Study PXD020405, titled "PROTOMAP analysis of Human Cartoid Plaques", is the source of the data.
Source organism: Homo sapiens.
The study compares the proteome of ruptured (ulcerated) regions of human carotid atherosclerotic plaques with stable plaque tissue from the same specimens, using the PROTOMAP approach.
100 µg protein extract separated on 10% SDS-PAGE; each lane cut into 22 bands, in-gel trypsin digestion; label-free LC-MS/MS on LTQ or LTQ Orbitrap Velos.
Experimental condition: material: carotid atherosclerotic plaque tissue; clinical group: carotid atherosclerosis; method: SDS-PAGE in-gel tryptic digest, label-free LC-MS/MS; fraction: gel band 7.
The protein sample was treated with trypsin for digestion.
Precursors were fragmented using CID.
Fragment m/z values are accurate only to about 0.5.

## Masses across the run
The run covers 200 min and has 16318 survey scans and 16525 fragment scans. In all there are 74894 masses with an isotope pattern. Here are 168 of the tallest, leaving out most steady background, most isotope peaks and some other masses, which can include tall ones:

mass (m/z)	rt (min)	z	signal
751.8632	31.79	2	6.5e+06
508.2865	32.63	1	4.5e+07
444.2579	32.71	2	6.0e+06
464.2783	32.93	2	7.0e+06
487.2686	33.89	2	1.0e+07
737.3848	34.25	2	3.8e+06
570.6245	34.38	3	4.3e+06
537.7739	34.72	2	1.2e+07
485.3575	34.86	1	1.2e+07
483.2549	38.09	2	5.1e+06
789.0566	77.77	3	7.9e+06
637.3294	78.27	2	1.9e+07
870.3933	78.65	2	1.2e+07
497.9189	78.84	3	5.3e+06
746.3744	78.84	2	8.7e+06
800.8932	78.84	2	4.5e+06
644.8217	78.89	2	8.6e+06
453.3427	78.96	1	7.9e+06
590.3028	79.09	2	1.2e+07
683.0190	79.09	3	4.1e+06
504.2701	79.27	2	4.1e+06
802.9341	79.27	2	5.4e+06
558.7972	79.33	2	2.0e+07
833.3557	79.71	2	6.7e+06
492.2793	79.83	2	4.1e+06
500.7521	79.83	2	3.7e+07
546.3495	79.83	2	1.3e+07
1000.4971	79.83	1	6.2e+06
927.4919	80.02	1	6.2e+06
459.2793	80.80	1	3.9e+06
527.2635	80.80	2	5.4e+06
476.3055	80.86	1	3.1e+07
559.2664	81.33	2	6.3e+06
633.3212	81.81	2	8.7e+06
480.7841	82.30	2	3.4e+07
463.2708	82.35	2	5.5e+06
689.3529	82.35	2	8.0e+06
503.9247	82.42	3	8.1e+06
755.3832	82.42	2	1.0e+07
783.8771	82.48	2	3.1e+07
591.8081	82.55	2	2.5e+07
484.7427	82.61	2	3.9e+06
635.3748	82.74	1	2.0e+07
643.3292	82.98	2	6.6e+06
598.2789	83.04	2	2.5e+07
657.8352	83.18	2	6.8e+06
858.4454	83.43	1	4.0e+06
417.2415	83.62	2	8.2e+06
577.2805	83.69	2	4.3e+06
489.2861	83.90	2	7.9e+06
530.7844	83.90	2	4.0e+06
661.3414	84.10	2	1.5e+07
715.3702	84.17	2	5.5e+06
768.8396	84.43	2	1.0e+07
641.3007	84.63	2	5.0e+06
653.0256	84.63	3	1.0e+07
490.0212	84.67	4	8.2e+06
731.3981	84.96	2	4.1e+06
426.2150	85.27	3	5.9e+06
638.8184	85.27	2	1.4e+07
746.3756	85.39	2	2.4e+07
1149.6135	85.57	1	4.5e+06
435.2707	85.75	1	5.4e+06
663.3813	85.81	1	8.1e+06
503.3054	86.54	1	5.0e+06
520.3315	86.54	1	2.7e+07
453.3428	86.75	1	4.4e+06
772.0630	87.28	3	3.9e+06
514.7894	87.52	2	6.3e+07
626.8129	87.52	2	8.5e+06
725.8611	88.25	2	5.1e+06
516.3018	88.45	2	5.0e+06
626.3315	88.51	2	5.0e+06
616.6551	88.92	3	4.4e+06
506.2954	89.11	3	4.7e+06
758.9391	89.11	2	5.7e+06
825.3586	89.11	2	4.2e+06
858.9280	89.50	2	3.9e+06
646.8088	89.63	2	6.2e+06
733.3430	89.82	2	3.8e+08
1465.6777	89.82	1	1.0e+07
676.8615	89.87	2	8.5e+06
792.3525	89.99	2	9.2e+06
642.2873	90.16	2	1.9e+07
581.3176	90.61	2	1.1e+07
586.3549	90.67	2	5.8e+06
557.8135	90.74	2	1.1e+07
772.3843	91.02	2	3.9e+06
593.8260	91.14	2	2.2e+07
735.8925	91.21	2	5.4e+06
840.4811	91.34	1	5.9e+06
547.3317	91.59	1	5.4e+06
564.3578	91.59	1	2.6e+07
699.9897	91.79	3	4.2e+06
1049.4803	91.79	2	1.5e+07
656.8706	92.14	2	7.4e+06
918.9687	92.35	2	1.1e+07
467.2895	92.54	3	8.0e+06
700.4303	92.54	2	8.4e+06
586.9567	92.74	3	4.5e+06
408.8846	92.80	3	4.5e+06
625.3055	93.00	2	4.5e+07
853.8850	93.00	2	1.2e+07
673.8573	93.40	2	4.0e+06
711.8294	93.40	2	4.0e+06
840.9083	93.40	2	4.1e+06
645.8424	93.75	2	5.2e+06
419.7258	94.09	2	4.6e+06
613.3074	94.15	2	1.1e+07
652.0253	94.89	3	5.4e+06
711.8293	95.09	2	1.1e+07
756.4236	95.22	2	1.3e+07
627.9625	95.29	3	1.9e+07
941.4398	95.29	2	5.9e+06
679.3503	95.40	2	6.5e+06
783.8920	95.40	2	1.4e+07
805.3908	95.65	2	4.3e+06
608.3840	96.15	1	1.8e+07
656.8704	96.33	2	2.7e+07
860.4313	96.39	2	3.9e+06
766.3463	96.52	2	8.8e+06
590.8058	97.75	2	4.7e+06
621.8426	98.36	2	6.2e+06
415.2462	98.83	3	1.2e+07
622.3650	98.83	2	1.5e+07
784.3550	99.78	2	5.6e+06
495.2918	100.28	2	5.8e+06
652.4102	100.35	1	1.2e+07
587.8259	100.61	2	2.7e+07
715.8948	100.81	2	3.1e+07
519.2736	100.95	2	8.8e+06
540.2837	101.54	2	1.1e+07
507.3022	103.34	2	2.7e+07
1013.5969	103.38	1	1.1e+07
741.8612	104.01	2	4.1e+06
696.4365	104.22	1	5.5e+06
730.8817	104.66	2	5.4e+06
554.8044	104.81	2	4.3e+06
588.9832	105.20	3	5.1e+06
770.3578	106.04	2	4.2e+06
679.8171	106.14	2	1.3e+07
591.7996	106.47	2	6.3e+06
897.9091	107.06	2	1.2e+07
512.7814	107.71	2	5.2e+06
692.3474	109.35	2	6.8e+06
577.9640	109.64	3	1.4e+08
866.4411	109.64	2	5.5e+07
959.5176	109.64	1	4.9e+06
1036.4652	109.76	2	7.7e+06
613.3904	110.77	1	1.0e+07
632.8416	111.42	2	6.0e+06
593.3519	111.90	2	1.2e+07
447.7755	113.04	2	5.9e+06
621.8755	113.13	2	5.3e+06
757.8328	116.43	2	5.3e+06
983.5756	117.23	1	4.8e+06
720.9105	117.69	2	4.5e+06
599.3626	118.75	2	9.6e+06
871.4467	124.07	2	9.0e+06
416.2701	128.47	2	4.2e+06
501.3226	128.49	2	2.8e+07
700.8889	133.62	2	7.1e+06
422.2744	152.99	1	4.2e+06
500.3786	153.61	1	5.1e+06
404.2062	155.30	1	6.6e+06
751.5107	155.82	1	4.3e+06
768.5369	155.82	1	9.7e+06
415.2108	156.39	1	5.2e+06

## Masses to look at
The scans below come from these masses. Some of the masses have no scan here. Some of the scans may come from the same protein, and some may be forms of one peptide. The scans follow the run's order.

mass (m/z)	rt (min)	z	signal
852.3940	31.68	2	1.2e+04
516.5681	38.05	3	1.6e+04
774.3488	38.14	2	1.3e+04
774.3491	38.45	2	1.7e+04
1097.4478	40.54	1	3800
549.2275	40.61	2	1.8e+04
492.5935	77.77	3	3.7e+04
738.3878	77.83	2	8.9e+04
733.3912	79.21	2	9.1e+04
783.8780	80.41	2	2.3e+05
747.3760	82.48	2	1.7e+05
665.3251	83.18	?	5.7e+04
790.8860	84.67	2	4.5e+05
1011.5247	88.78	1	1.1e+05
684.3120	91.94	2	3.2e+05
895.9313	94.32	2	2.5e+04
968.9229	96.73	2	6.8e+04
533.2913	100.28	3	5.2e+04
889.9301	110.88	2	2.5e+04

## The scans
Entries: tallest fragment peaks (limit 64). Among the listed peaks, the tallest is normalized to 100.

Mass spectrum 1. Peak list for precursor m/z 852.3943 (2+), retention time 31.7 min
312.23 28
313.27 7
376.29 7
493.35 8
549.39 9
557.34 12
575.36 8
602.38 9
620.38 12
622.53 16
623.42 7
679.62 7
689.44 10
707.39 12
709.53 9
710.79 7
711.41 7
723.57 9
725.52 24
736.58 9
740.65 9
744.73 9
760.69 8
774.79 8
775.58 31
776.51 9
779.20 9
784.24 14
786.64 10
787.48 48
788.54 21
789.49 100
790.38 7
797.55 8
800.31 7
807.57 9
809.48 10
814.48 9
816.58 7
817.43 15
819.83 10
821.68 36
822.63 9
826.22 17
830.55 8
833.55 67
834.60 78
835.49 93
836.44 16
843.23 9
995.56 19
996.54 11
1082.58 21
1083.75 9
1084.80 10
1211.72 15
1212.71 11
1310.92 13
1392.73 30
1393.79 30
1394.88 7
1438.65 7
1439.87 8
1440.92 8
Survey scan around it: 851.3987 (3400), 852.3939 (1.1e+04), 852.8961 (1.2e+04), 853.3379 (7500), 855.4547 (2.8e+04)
Fragment assignments: 312.23 y2 +HR | 740.65 y8 | 797.55 y9 +G | 995.56 y11 +PT | 1082.58 y12 +S | 1211.72 y13 +E | 1310.92 y14 +V | 1438.65 y15 +Q | 784.24 y16²⁺ +Q | 493.35 b4 | 622.53 b5 +E | 709.53 b6 +S | 1392.73 b15 | 376.29 b3-H2O | 789.49 b7-NH3 | 623.42 b5+i | 790.38 b7-NH3+i | 996.54 y11+i | 1083.75 y12+i | 1212.71 y13+i | 1393.79 b15+i
Likeliest peptide: HQQVESPTGAGAGGDHR (high, 99%)
Source protein: Fibronectin type III domain-containing protein 1 (FNDC1, Q4ZHG4)

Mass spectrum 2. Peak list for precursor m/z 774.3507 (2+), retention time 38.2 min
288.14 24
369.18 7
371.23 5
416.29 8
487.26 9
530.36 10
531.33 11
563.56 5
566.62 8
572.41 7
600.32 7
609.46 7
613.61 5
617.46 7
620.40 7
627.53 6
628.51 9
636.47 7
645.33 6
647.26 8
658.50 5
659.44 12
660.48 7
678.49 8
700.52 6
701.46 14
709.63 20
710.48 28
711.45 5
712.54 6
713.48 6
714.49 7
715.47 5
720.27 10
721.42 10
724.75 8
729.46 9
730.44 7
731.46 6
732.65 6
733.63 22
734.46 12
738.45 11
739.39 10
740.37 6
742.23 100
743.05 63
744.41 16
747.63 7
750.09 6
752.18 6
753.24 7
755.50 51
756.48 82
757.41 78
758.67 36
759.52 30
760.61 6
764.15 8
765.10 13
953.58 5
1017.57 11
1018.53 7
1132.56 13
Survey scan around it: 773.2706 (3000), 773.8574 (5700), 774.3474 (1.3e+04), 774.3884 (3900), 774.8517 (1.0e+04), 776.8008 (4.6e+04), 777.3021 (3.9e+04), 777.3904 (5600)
Fragment assignments: 620.40 y5 | 757.41 y6 +H | 1017.57 y8 +M[+15.9949]I | 1132.56 y9 +D | 710.48 y12²⁺ +TAN[+0.9840] | 416.29 b4 | 531.33 b5 +D | 288.14 y2-H2O | 1018.53 y8+i
Likeliest peptide: KTAN[+0.9840]DM[+15.9949]IHAENMR (fairly high, 85%)
Source protein: Moesin (MSN, P26038)

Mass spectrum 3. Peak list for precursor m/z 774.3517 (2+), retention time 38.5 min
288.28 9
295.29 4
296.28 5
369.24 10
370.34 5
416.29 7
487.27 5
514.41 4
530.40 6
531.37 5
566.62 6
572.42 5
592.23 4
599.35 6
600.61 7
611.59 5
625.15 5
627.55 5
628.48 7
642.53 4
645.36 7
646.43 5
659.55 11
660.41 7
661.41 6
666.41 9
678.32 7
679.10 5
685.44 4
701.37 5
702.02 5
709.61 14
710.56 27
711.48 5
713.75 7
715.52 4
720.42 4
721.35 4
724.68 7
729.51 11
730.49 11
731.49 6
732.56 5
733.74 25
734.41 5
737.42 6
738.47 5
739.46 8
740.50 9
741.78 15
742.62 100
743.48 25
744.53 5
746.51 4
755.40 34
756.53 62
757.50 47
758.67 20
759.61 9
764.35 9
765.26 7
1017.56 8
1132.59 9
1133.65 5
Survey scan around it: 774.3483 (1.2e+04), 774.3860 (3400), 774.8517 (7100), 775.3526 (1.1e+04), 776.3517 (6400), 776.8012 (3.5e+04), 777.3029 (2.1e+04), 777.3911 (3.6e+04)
Same precursor as scan 2 and at about the same time. The peaks in common include scan 2's b4, y8, y9 and y12²⁺.
Fragment assignments: 1017.56 y8 | 1132.59 y9 +D | 710.56 y12²⁺ +TAN[+0.9840] | 416.29 b4 | 678.32 b6 +DM[+15.9949] | 288.28 y2-H2O | 739.46 y6-H2O | 740.50 y6-NH3 | 514.41 b5-NH3 | 1133.65 y9+i
Likeliest peptide: KTAN[+0.9840]DM[+15.9949]IHAENMR (medium, 80%)
Source protein: Moesin (MSN, P26038), if the peptide is right

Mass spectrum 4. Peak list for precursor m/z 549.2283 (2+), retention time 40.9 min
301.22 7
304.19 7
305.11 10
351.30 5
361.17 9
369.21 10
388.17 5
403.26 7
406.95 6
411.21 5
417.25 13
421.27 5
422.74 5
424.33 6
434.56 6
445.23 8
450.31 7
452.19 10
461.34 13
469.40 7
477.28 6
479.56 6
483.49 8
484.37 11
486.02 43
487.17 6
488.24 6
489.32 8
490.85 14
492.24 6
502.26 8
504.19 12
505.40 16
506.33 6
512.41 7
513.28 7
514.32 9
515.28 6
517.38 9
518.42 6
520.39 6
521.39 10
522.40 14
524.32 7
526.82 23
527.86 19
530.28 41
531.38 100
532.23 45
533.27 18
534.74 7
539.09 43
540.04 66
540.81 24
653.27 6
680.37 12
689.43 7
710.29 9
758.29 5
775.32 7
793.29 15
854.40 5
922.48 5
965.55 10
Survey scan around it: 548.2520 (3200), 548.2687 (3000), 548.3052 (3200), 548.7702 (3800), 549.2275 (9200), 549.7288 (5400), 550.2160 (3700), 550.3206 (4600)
Fragment assignments: 305.11 y3 +GDN | 452.19 y4 +F | 539.09 y5 +S | 653.27 y7 +GG | 710.29 y8 +G | 854.40 y10 +GS | 301.22 b4 | 388.17 b5 +S | 445.23 b6 +G | 502.26 b7 +G | 793.29 b10 +GSF | 965.55 b12 +GD | 775.32 b10-H2O | 417.25 a6 | 540.04 precursor-H2O²⁺
Likeliest peptide: SVGGSGGGSFGDN (high, 99%)
Source protein: Prelamin-A/C (LMNA, P02545)

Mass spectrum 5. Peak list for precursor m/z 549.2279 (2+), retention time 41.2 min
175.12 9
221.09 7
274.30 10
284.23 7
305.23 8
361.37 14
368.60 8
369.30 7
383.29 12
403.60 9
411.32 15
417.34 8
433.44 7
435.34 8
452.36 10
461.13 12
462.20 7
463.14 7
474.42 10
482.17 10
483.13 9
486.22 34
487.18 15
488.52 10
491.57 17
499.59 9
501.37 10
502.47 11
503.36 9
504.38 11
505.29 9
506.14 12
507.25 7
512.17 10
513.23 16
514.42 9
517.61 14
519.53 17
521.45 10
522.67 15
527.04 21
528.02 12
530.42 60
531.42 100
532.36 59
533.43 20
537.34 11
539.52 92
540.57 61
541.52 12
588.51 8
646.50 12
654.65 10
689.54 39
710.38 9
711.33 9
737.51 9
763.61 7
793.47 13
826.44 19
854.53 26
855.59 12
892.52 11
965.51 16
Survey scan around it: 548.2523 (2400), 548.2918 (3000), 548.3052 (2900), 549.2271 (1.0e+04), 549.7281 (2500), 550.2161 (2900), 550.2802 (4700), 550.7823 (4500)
The same precursor as scan 4 and at about the same time. The peaks in common include that scan's b7, b10, b12, y3, y4, y5, y8 and y10.
Fragment assignments: 305.23 y3 +GDN | 452.36 y4 +F | 539.52 y5 +S | 710.38 y8 +GGG | 854.53 y10 +GS | 502.47 b7 | 646.50 b9 +GS | 793.47 b10 +F | 965.51 b12 +GD | 435.34 y4-NH3 | 284.23 b4-NH3 | 417.34 a6 | 855.59 y10+i
Likeliest peptide: SVGGSGGGSFGDN (high, 99%)
Source protein: Prelamin-A/C (LMNA, P02545)

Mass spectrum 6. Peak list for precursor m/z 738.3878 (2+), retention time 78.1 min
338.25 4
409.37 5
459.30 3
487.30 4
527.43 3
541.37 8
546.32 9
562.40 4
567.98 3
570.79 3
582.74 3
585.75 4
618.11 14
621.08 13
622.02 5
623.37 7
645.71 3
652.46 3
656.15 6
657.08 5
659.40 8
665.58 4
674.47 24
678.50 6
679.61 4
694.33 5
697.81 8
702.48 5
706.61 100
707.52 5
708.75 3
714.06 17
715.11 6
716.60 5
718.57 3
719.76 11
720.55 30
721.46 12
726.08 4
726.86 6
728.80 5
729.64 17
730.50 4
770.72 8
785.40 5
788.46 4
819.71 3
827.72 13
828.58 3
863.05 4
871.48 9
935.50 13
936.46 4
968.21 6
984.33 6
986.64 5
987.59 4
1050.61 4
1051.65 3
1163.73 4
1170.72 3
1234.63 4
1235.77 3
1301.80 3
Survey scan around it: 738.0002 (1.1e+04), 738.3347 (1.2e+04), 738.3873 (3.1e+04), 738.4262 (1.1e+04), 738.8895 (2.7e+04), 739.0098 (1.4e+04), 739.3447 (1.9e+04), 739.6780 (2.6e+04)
Fragment assignments: 338.25 y2 +YR | 546.32 y4 +HA | 659.40 y5 +I | 788.46 y6 +E | 935.50 y7 +M[+15.9949] | 1163.73 y9 +LD | 1234.63 y10 +A | 618.11 y10²⁺ | 674.47 y11²⁺ +L | 541.37 b5 | 1301.80 b11 | 729.64 precursor-H2O²⁺ | 936.46 y7+i | 1235.77 y10+i
Likeliest peptide: KLALDM[+15.9949]EIHAYR (high, 99%)
Source protein: Prelamin-A/C (LMNA, P02545)

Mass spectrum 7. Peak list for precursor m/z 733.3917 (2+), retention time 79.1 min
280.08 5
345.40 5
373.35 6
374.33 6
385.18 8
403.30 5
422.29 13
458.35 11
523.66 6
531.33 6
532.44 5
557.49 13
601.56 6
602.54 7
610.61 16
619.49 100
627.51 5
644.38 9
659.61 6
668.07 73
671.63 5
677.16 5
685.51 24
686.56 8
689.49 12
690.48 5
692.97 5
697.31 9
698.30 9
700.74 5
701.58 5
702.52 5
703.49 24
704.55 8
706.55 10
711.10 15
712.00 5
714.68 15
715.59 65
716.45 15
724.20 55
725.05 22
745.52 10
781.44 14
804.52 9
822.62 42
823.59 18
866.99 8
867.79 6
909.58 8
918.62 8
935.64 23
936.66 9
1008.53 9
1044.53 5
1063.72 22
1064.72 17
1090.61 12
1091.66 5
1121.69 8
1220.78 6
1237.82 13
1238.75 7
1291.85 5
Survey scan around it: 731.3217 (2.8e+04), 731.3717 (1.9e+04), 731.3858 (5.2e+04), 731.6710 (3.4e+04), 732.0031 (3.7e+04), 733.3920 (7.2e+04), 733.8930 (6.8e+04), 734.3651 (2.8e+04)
Fragment assignments: 345.40 y3 +VAR | 458.35 y4 +I | 557.49 y5 +V | 685.51 y6 +Q | 822.62 y7 +H | 935.64 y8 +L | 1063.72 y9 +Q | 1237.82 y10 +C[+71.0371] | 619.49 y10²⁺ | 668.07 y11²⁺ +P | 403.30 b3 +MPC[+71.0371] | 531.33 b4 +Q | 644.38 b5 +L | 781.44 b6 +H | 909.58 b7 +Q | 1008.53 b8 +V | 1121.69 b9 +I | 1291.85 b11 +VA | 804.52 y7-H2O | 918.62 y8-NH3 | 385.18 b3-H2O | 724.20 precursor-H2O²⁺ | 686.56 y6+i | 823.59 y7+i | 936.66 y8+i | 1064.72 y9+i | 1238.75 y10+i
Likeliest peptide: MPC[+71.0371]QLHQVIVAR (fairly high, 90%)
Source protein: Calpain-2 catalytic subunit (CAPN2, P17655)

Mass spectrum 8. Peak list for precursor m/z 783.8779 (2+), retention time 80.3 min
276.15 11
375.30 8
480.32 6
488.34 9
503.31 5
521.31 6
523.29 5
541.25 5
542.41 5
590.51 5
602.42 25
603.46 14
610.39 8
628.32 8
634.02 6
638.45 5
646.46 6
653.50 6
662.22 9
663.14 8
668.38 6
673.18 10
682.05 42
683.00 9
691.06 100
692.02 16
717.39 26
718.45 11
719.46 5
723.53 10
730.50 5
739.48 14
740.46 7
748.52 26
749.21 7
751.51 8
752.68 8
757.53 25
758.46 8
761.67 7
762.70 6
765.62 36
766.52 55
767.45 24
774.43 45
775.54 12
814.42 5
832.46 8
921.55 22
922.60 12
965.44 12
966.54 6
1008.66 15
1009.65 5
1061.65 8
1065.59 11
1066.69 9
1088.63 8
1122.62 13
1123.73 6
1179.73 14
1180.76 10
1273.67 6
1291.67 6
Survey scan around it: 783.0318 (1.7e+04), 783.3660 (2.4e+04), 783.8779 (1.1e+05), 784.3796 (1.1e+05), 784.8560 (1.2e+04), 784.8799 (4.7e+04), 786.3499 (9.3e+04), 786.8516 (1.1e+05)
Relative to scan 4, this peptide measures about 469.30 Da heavier. Shared peaks include scan 4's b12. Moved by the same mass: scan 4's y3 to 774.43 (y7 here), y4 to 921.55 (y8 here), y5 to 1008.66 (y9 here), y7 to 1122.62 (y11 here), y8 to 1179.73 (y12 here).
Fragment assignments: 276.15 y2 +TR | 375.30 y3 +V | 488.34 y4 +L | 602.42 y5 +N | 717.39 y6 +D | 774.43 y7 +G | 921.55 y8 +F | 1008.66 y9 +S | 1065.59 y10 +G | 1122.62 y11 +G | 1179.73 y12 +G | 590.51 y12²⁺ | 634.02 y13²⁺ +S | 691.06 y15²⁺ +GG | 646.46 b9 | 965.44 b12 +FGD | 1291.67 b15 +NLV | 757.53 y7-NH3 | 682.05 y15-H2O²⁺ | 541.25 b8-H2O | 628.32 b9-H2O | 832.46 b11-H2O | 1273.67 b15-H2O | 718.45 y6+i | 758.46 y7-NH3+i | 775.54 y7+i | 922.60 y8+i | 966.54 b12+i | 1009.65 y9+i | 1066.69 y10+i | 1123.73 y11+i | 1180.76 y12+i
Likeliest peptide: SVGGSGGGSFGDNLVTR (high, 99%)
Source protein: Prelamin-A/C (LMNA, P02545)

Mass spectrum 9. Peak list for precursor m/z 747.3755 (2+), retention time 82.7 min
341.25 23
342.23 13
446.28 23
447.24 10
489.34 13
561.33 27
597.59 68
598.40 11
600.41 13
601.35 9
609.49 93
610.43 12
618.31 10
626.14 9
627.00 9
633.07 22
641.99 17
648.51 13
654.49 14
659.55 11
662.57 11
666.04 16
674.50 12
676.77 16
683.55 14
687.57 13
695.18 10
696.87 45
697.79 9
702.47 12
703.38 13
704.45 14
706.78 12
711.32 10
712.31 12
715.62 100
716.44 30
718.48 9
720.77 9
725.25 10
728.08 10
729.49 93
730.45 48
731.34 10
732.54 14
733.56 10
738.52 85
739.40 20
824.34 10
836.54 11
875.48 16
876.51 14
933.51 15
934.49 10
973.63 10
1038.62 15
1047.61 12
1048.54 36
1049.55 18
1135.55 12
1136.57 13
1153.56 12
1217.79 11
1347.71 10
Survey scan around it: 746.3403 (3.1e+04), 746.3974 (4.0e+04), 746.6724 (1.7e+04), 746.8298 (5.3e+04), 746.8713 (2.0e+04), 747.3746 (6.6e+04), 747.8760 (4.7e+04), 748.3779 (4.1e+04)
Fragment assignments: 446.28 y4 | 561.33 y5 +N[+0.9840] | 836.54 y7 +FK | 973.63 y8 +H | 1217.79 y10 +PF | 609.49 y10²⁺ | 933.51 b7 | 1048.54 b8 +N[+0.9840] | 1135.55 b9 +S | 1347.71 b11 +VI | 341.25 y3-H2O | 738.52 precursor-H2O²⁺ | 934.49 b7+i | 1049.55 b8+i
Likeliest peptide: M[+15.9949]EPFHFKN[+0.9840]SVIK (high, 98%)
Source protein: Plasma protease C1 inhibitor (SERPING1, P05155)

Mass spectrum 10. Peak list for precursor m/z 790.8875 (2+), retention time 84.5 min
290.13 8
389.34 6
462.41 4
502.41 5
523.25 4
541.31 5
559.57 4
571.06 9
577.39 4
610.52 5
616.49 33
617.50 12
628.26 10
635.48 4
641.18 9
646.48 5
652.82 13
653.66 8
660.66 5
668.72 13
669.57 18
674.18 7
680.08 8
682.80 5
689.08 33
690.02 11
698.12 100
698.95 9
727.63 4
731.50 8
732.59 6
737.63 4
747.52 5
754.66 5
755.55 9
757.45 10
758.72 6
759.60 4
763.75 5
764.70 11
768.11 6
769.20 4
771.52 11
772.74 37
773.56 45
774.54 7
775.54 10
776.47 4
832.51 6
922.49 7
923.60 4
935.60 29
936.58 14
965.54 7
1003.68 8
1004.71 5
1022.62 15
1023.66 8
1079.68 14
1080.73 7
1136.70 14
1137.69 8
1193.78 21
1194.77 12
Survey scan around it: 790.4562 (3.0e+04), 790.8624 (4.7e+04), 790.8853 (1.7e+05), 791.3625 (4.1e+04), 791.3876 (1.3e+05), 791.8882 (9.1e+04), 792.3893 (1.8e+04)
Against scan 8, this peptide measures about 14.02 Da heavier. The peaks in common include that scan's b9 and b12. Moved by the same mass: that scan's y3 to 389.34, y5 to 616.49, y6 to 731.50, y8 to 935.60, y9 to 1022.62.
Fragment assignments: 389.34 y3 +VTR[+14.0157] | 616.49 y5 +NL | 731.50 y6 +D | 935.60 y8 +FG | 1022.62 y9 +S | 1079.68 y10 +G | 1136.70 y11 +G | 1193.78 y12 +G | 641.18 y13²⁺ +S | 669.57 y14²⁺ +G | 698.12 y15²⁺ +G | 747.52 y16²⁺ +V | 646.48 b9 | 965.54 b12 +FGD | 771.52 y7-NH3 | 689.08 y15-H2O²⁺ | 541.31 b8-H2O | 775.54 b10-H2O | 832.51 b11-H2O | 617.50 y5+i | 776.47 b10-H2O+i | 936.58 y8+i | 1023.66 y9+i | 1080.73 y10+i | 1137.69 y11+i | 1194.77 y12+i
Likeliest peptide: SVGGSGGGSFGDNLVTR[+14.0157] (fairly high, 85%)
Source protein: Prelamin-A/C (LMNA, P02545)

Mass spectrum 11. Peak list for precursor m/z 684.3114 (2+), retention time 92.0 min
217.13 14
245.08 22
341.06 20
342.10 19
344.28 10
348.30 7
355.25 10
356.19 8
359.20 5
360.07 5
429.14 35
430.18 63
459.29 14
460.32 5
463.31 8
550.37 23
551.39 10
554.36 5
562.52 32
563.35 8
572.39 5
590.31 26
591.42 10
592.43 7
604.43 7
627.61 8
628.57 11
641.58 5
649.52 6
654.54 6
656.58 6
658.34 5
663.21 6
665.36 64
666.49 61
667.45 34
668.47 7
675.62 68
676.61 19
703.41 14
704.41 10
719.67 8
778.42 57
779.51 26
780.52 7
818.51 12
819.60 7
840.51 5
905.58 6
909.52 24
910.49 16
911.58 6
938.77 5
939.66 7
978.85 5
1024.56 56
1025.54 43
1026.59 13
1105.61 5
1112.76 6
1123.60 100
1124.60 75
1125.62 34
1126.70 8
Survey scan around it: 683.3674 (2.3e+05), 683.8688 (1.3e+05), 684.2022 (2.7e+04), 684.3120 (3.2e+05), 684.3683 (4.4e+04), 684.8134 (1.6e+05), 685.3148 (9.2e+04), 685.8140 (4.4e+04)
Fragment assignments: 348.30 y4 | 463.31 y5 +D | 550.37 y6 +S | 665.36 y7 +D | 778.42 y8 +L | 909.52 y9 +M | 1024.56 y10 +D | 1123.60 y11 +V | 562.52 y11²⁺ | 245.08 b2 +IM | 344.28 b3 +V | 459.29 b4 +D | 590.31 b5 +M | 703.41 b6 +L | 818.51 b7 +D | 905.58 b8 +S | 1105.61 y11-H2O | 572.39 b5-H2O | 217.13 a2 | 675.62 precursor-H2O²⁺ | 460.32 b4+i | 551.39 y6+i | 591.42 b5+i | 779.51 y8+i | 819.60 b7+i | 910.49 y9+i | 1025.54 y10+i | 1124.60 y11+i
Likeliest peptide: IMVDMLDSDGSGK (high, 99%)
Source protein: Calpain-2 catalytic subunit (CAPN2, P17655)

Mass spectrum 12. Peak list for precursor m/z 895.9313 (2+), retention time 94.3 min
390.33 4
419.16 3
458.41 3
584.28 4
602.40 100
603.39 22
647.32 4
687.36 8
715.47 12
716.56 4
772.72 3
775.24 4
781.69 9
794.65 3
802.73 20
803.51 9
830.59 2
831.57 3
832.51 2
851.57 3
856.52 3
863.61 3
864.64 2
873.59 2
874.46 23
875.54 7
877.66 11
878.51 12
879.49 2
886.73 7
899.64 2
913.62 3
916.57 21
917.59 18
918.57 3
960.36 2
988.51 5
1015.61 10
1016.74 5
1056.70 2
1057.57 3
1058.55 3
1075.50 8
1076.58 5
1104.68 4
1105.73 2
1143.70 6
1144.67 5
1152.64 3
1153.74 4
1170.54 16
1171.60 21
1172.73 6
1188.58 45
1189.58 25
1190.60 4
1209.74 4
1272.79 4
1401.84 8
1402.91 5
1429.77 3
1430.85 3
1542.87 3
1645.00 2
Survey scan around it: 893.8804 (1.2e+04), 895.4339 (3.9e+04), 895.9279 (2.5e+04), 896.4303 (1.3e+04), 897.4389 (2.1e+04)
Fragment assignments: 602.40 y6 | 715.47 y7 +L | 916.57 y9 +NS | 1015.61 y10 +V | 1143.70 y11 +Q | 1272.79 y12 +E | 1401.84 y13 +E | 781.69 y14²⁺ +C[+57.0215] | 647.32 b5 | 775.24 b6 +Q | 874.46 b7 +V | 988.51 b8 +N | 1075.50 b9 +S | 1188.58 b10 +L | 1429.77 b13 +PGS | 1542.87 b14 +I | 856.52 b7-H2O | 1057.57 b9-H2O | 1058.55 b9-NH3 | 1170.54 b10-H2O | 1171.60 b10-NH3 | 603.39 y6+i | 716.56 y7+i | 875.54 b7+i | 1016.74 y10+i | 1076.58 b9+i | 1144.67 y11+i | 1172.73 b10-NH3+i | 1189.58 b10+i | 1402.91 y13+i | 1430.85 b13+i
Likeliest peptide: DIC[+57.0215]EEQVNSLPGSITK with an M+1 precursor (fairly high, 90%); or HC[+57.0215]EC[+57.0215]TWDSKLILTK (very low, 5%)
Source protein: Complement C3 (C3, P01024)

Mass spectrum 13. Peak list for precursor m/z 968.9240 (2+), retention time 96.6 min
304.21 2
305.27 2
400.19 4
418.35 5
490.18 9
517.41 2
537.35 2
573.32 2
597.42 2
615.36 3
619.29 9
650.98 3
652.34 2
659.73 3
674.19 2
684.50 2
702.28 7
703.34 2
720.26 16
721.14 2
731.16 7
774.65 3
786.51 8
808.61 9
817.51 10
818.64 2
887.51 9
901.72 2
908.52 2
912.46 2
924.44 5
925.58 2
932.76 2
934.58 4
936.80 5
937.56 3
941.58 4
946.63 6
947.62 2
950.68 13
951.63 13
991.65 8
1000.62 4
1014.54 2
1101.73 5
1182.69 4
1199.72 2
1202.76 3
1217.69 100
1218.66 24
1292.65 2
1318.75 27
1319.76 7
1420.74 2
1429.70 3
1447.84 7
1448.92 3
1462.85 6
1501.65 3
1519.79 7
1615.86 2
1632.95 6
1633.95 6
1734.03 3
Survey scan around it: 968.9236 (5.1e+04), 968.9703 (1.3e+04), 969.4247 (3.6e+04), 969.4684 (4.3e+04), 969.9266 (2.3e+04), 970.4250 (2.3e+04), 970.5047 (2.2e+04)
Fragment assignments: 418.35 y4 | 517.41 y5 +V | 774.65 y7 +EQ | 934.58 y8 +C[+57.0215] | 991.65 y9 +G | 1217.69 y11 +PE | 1318.75 y12 +T | 1447.84 y13 +E | 304.21 b2 +C[+57.0215]E[+14.0157] | 490.18 b3 +W | 619.29 b4 +E | 720.26 b5 +T | 817.51 b6 +P | 946.63 b7 +E | 1292.65 b10 +GC[+57.0215]E | 1420.74 b11 +Q | 1519.79 b12 +V | 1632.95 b13 +L | 1734.03 b14 +T | 1199.72 y11-H2O | 1429.70 y13-H2O | 808.61 y14-H2O²⁺ | 702.28 b5-H2O | 1501.65 b12-H2O | 703.34 b5-H2O+i | 721.14 b5+i | 818.64 b6+i | 947.62 b7+i | 1218.66 y11+i | 1319.76 y12+i | 1448.92 y13+i
Likeliest peptide: C[+57.0215]E[+14.0157]WETPEGC[+57.0215]EQVLTGK (fairly high, 90%)
Source protein: C4b-binding protein alpha chain (C4BPA, P04003)

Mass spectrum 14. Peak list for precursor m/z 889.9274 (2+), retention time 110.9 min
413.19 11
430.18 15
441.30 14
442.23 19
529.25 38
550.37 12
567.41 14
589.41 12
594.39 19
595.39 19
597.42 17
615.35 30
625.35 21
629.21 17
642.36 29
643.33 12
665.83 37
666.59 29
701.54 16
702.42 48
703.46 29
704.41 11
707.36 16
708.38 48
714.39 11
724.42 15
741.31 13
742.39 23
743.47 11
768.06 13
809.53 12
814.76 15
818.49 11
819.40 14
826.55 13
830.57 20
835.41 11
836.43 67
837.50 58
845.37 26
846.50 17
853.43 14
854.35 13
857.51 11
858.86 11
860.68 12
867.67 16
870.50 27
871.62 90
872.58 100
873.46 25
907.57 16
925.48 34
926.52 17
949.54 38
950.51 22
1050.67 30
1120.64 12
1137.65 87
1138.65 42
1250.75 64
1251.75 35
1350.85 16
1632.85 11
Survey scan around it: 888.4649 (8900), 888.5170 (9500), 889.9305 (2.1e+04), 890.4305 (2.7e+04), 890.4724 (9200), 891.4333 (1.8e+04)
Fragment assignments: 594.39 y5 | 708.38 y6 +N | 836.43 y7 +Q | 949.54 y8 +I | 1050.67 y9 +T | 1137.65 y10 +S | 1250.75 y11 +L | 430.18 b4 | 529.25 b5 +V | 642.36 b6 +L | 830.57 b8 +ST | 1632.85 b15 | 818.49 y7-H2O | 819.40 y7-NH3 | 413.19 b4-NH3 | 625.35 b6-NH3 | 925.48 b9-H2O | 643.33 b6+i | 950.51 y8+i | 1138.65 y10+i | 1251.75 y11+i
Likeliest peptide: NDEAVLSTIQNNFGEK (high, 99%)
Source protein: GTPase IMAP family member 8 (GIMAP8, Q8ND71)

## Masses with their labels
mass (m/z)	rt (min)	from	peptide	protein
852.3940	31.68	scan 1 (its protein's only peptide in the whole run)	HQQVESPTGAGAGGDHR	FNDC1 (rests on one peptide)
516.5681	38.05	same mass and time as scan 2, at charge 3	KTAN[+0.9840]DM[+15.9949]IHAENMR	MSN
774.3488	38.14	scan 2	KTAN[+0.9840]DM[+15.9949]IHAENMR	MSN
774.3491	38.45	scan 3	KTAN[+0.9840]DM[+15.9949]IHAENMR (uncertain)	MSN, if the peptide is right
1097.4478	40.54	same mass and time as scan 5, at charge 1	SVGGSGGGSFGDN	LMNA
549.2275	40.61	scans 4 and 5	SVGGSGGGSFGDN	LMNA
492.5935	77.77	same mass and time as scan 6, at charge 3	KLALDM[+15.9949]EIHAYR	LMNA
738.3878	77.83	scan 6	KLALDM[+15.9949]EIHAYR	LMNA
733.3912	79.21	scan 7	MPC[+71.0371]QLHQVIVAR	CAPN2
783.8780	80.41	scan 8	SVGGSGGGSFGDNLVTR	LMNA
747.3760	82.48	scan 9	M[+15.9949]EPFHFKN[+0.9840]SVIK	SERPING1
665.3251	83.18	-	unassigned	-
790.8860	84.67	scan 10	SVGGSGGGSFGDNLVTR[+14.0157]	LMNA
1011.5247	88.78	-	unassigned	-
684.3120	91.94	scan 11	IMVDMLDSDGSGK	CAPN2
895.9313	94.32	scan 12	DIC[+57.0215]EEQVNSLPGSITK with an M+1 precursor	C3
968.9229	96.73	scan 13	C[+57.0215]E[+14.0157]WETPEGC[+57.0215]EQVLTGK	C4BPA
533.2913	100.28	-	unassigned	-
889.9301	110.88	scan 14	NDEAVLSTIQNNFGEK	GIMAP8

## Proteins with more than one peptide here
- Scans 4, 5, 6, 8 and 10: 3 peptides of Prelamin-A/C (LMNA, P02545). These scans cover residues 366-377 and 628-644 of its 664 residues.
- Scans 7 and 11: 2 peptides of Calpain-2 catalytic subunit (CAPN2, P17655). These scans cover residues 579-591 and 638-649 of its 700 residues.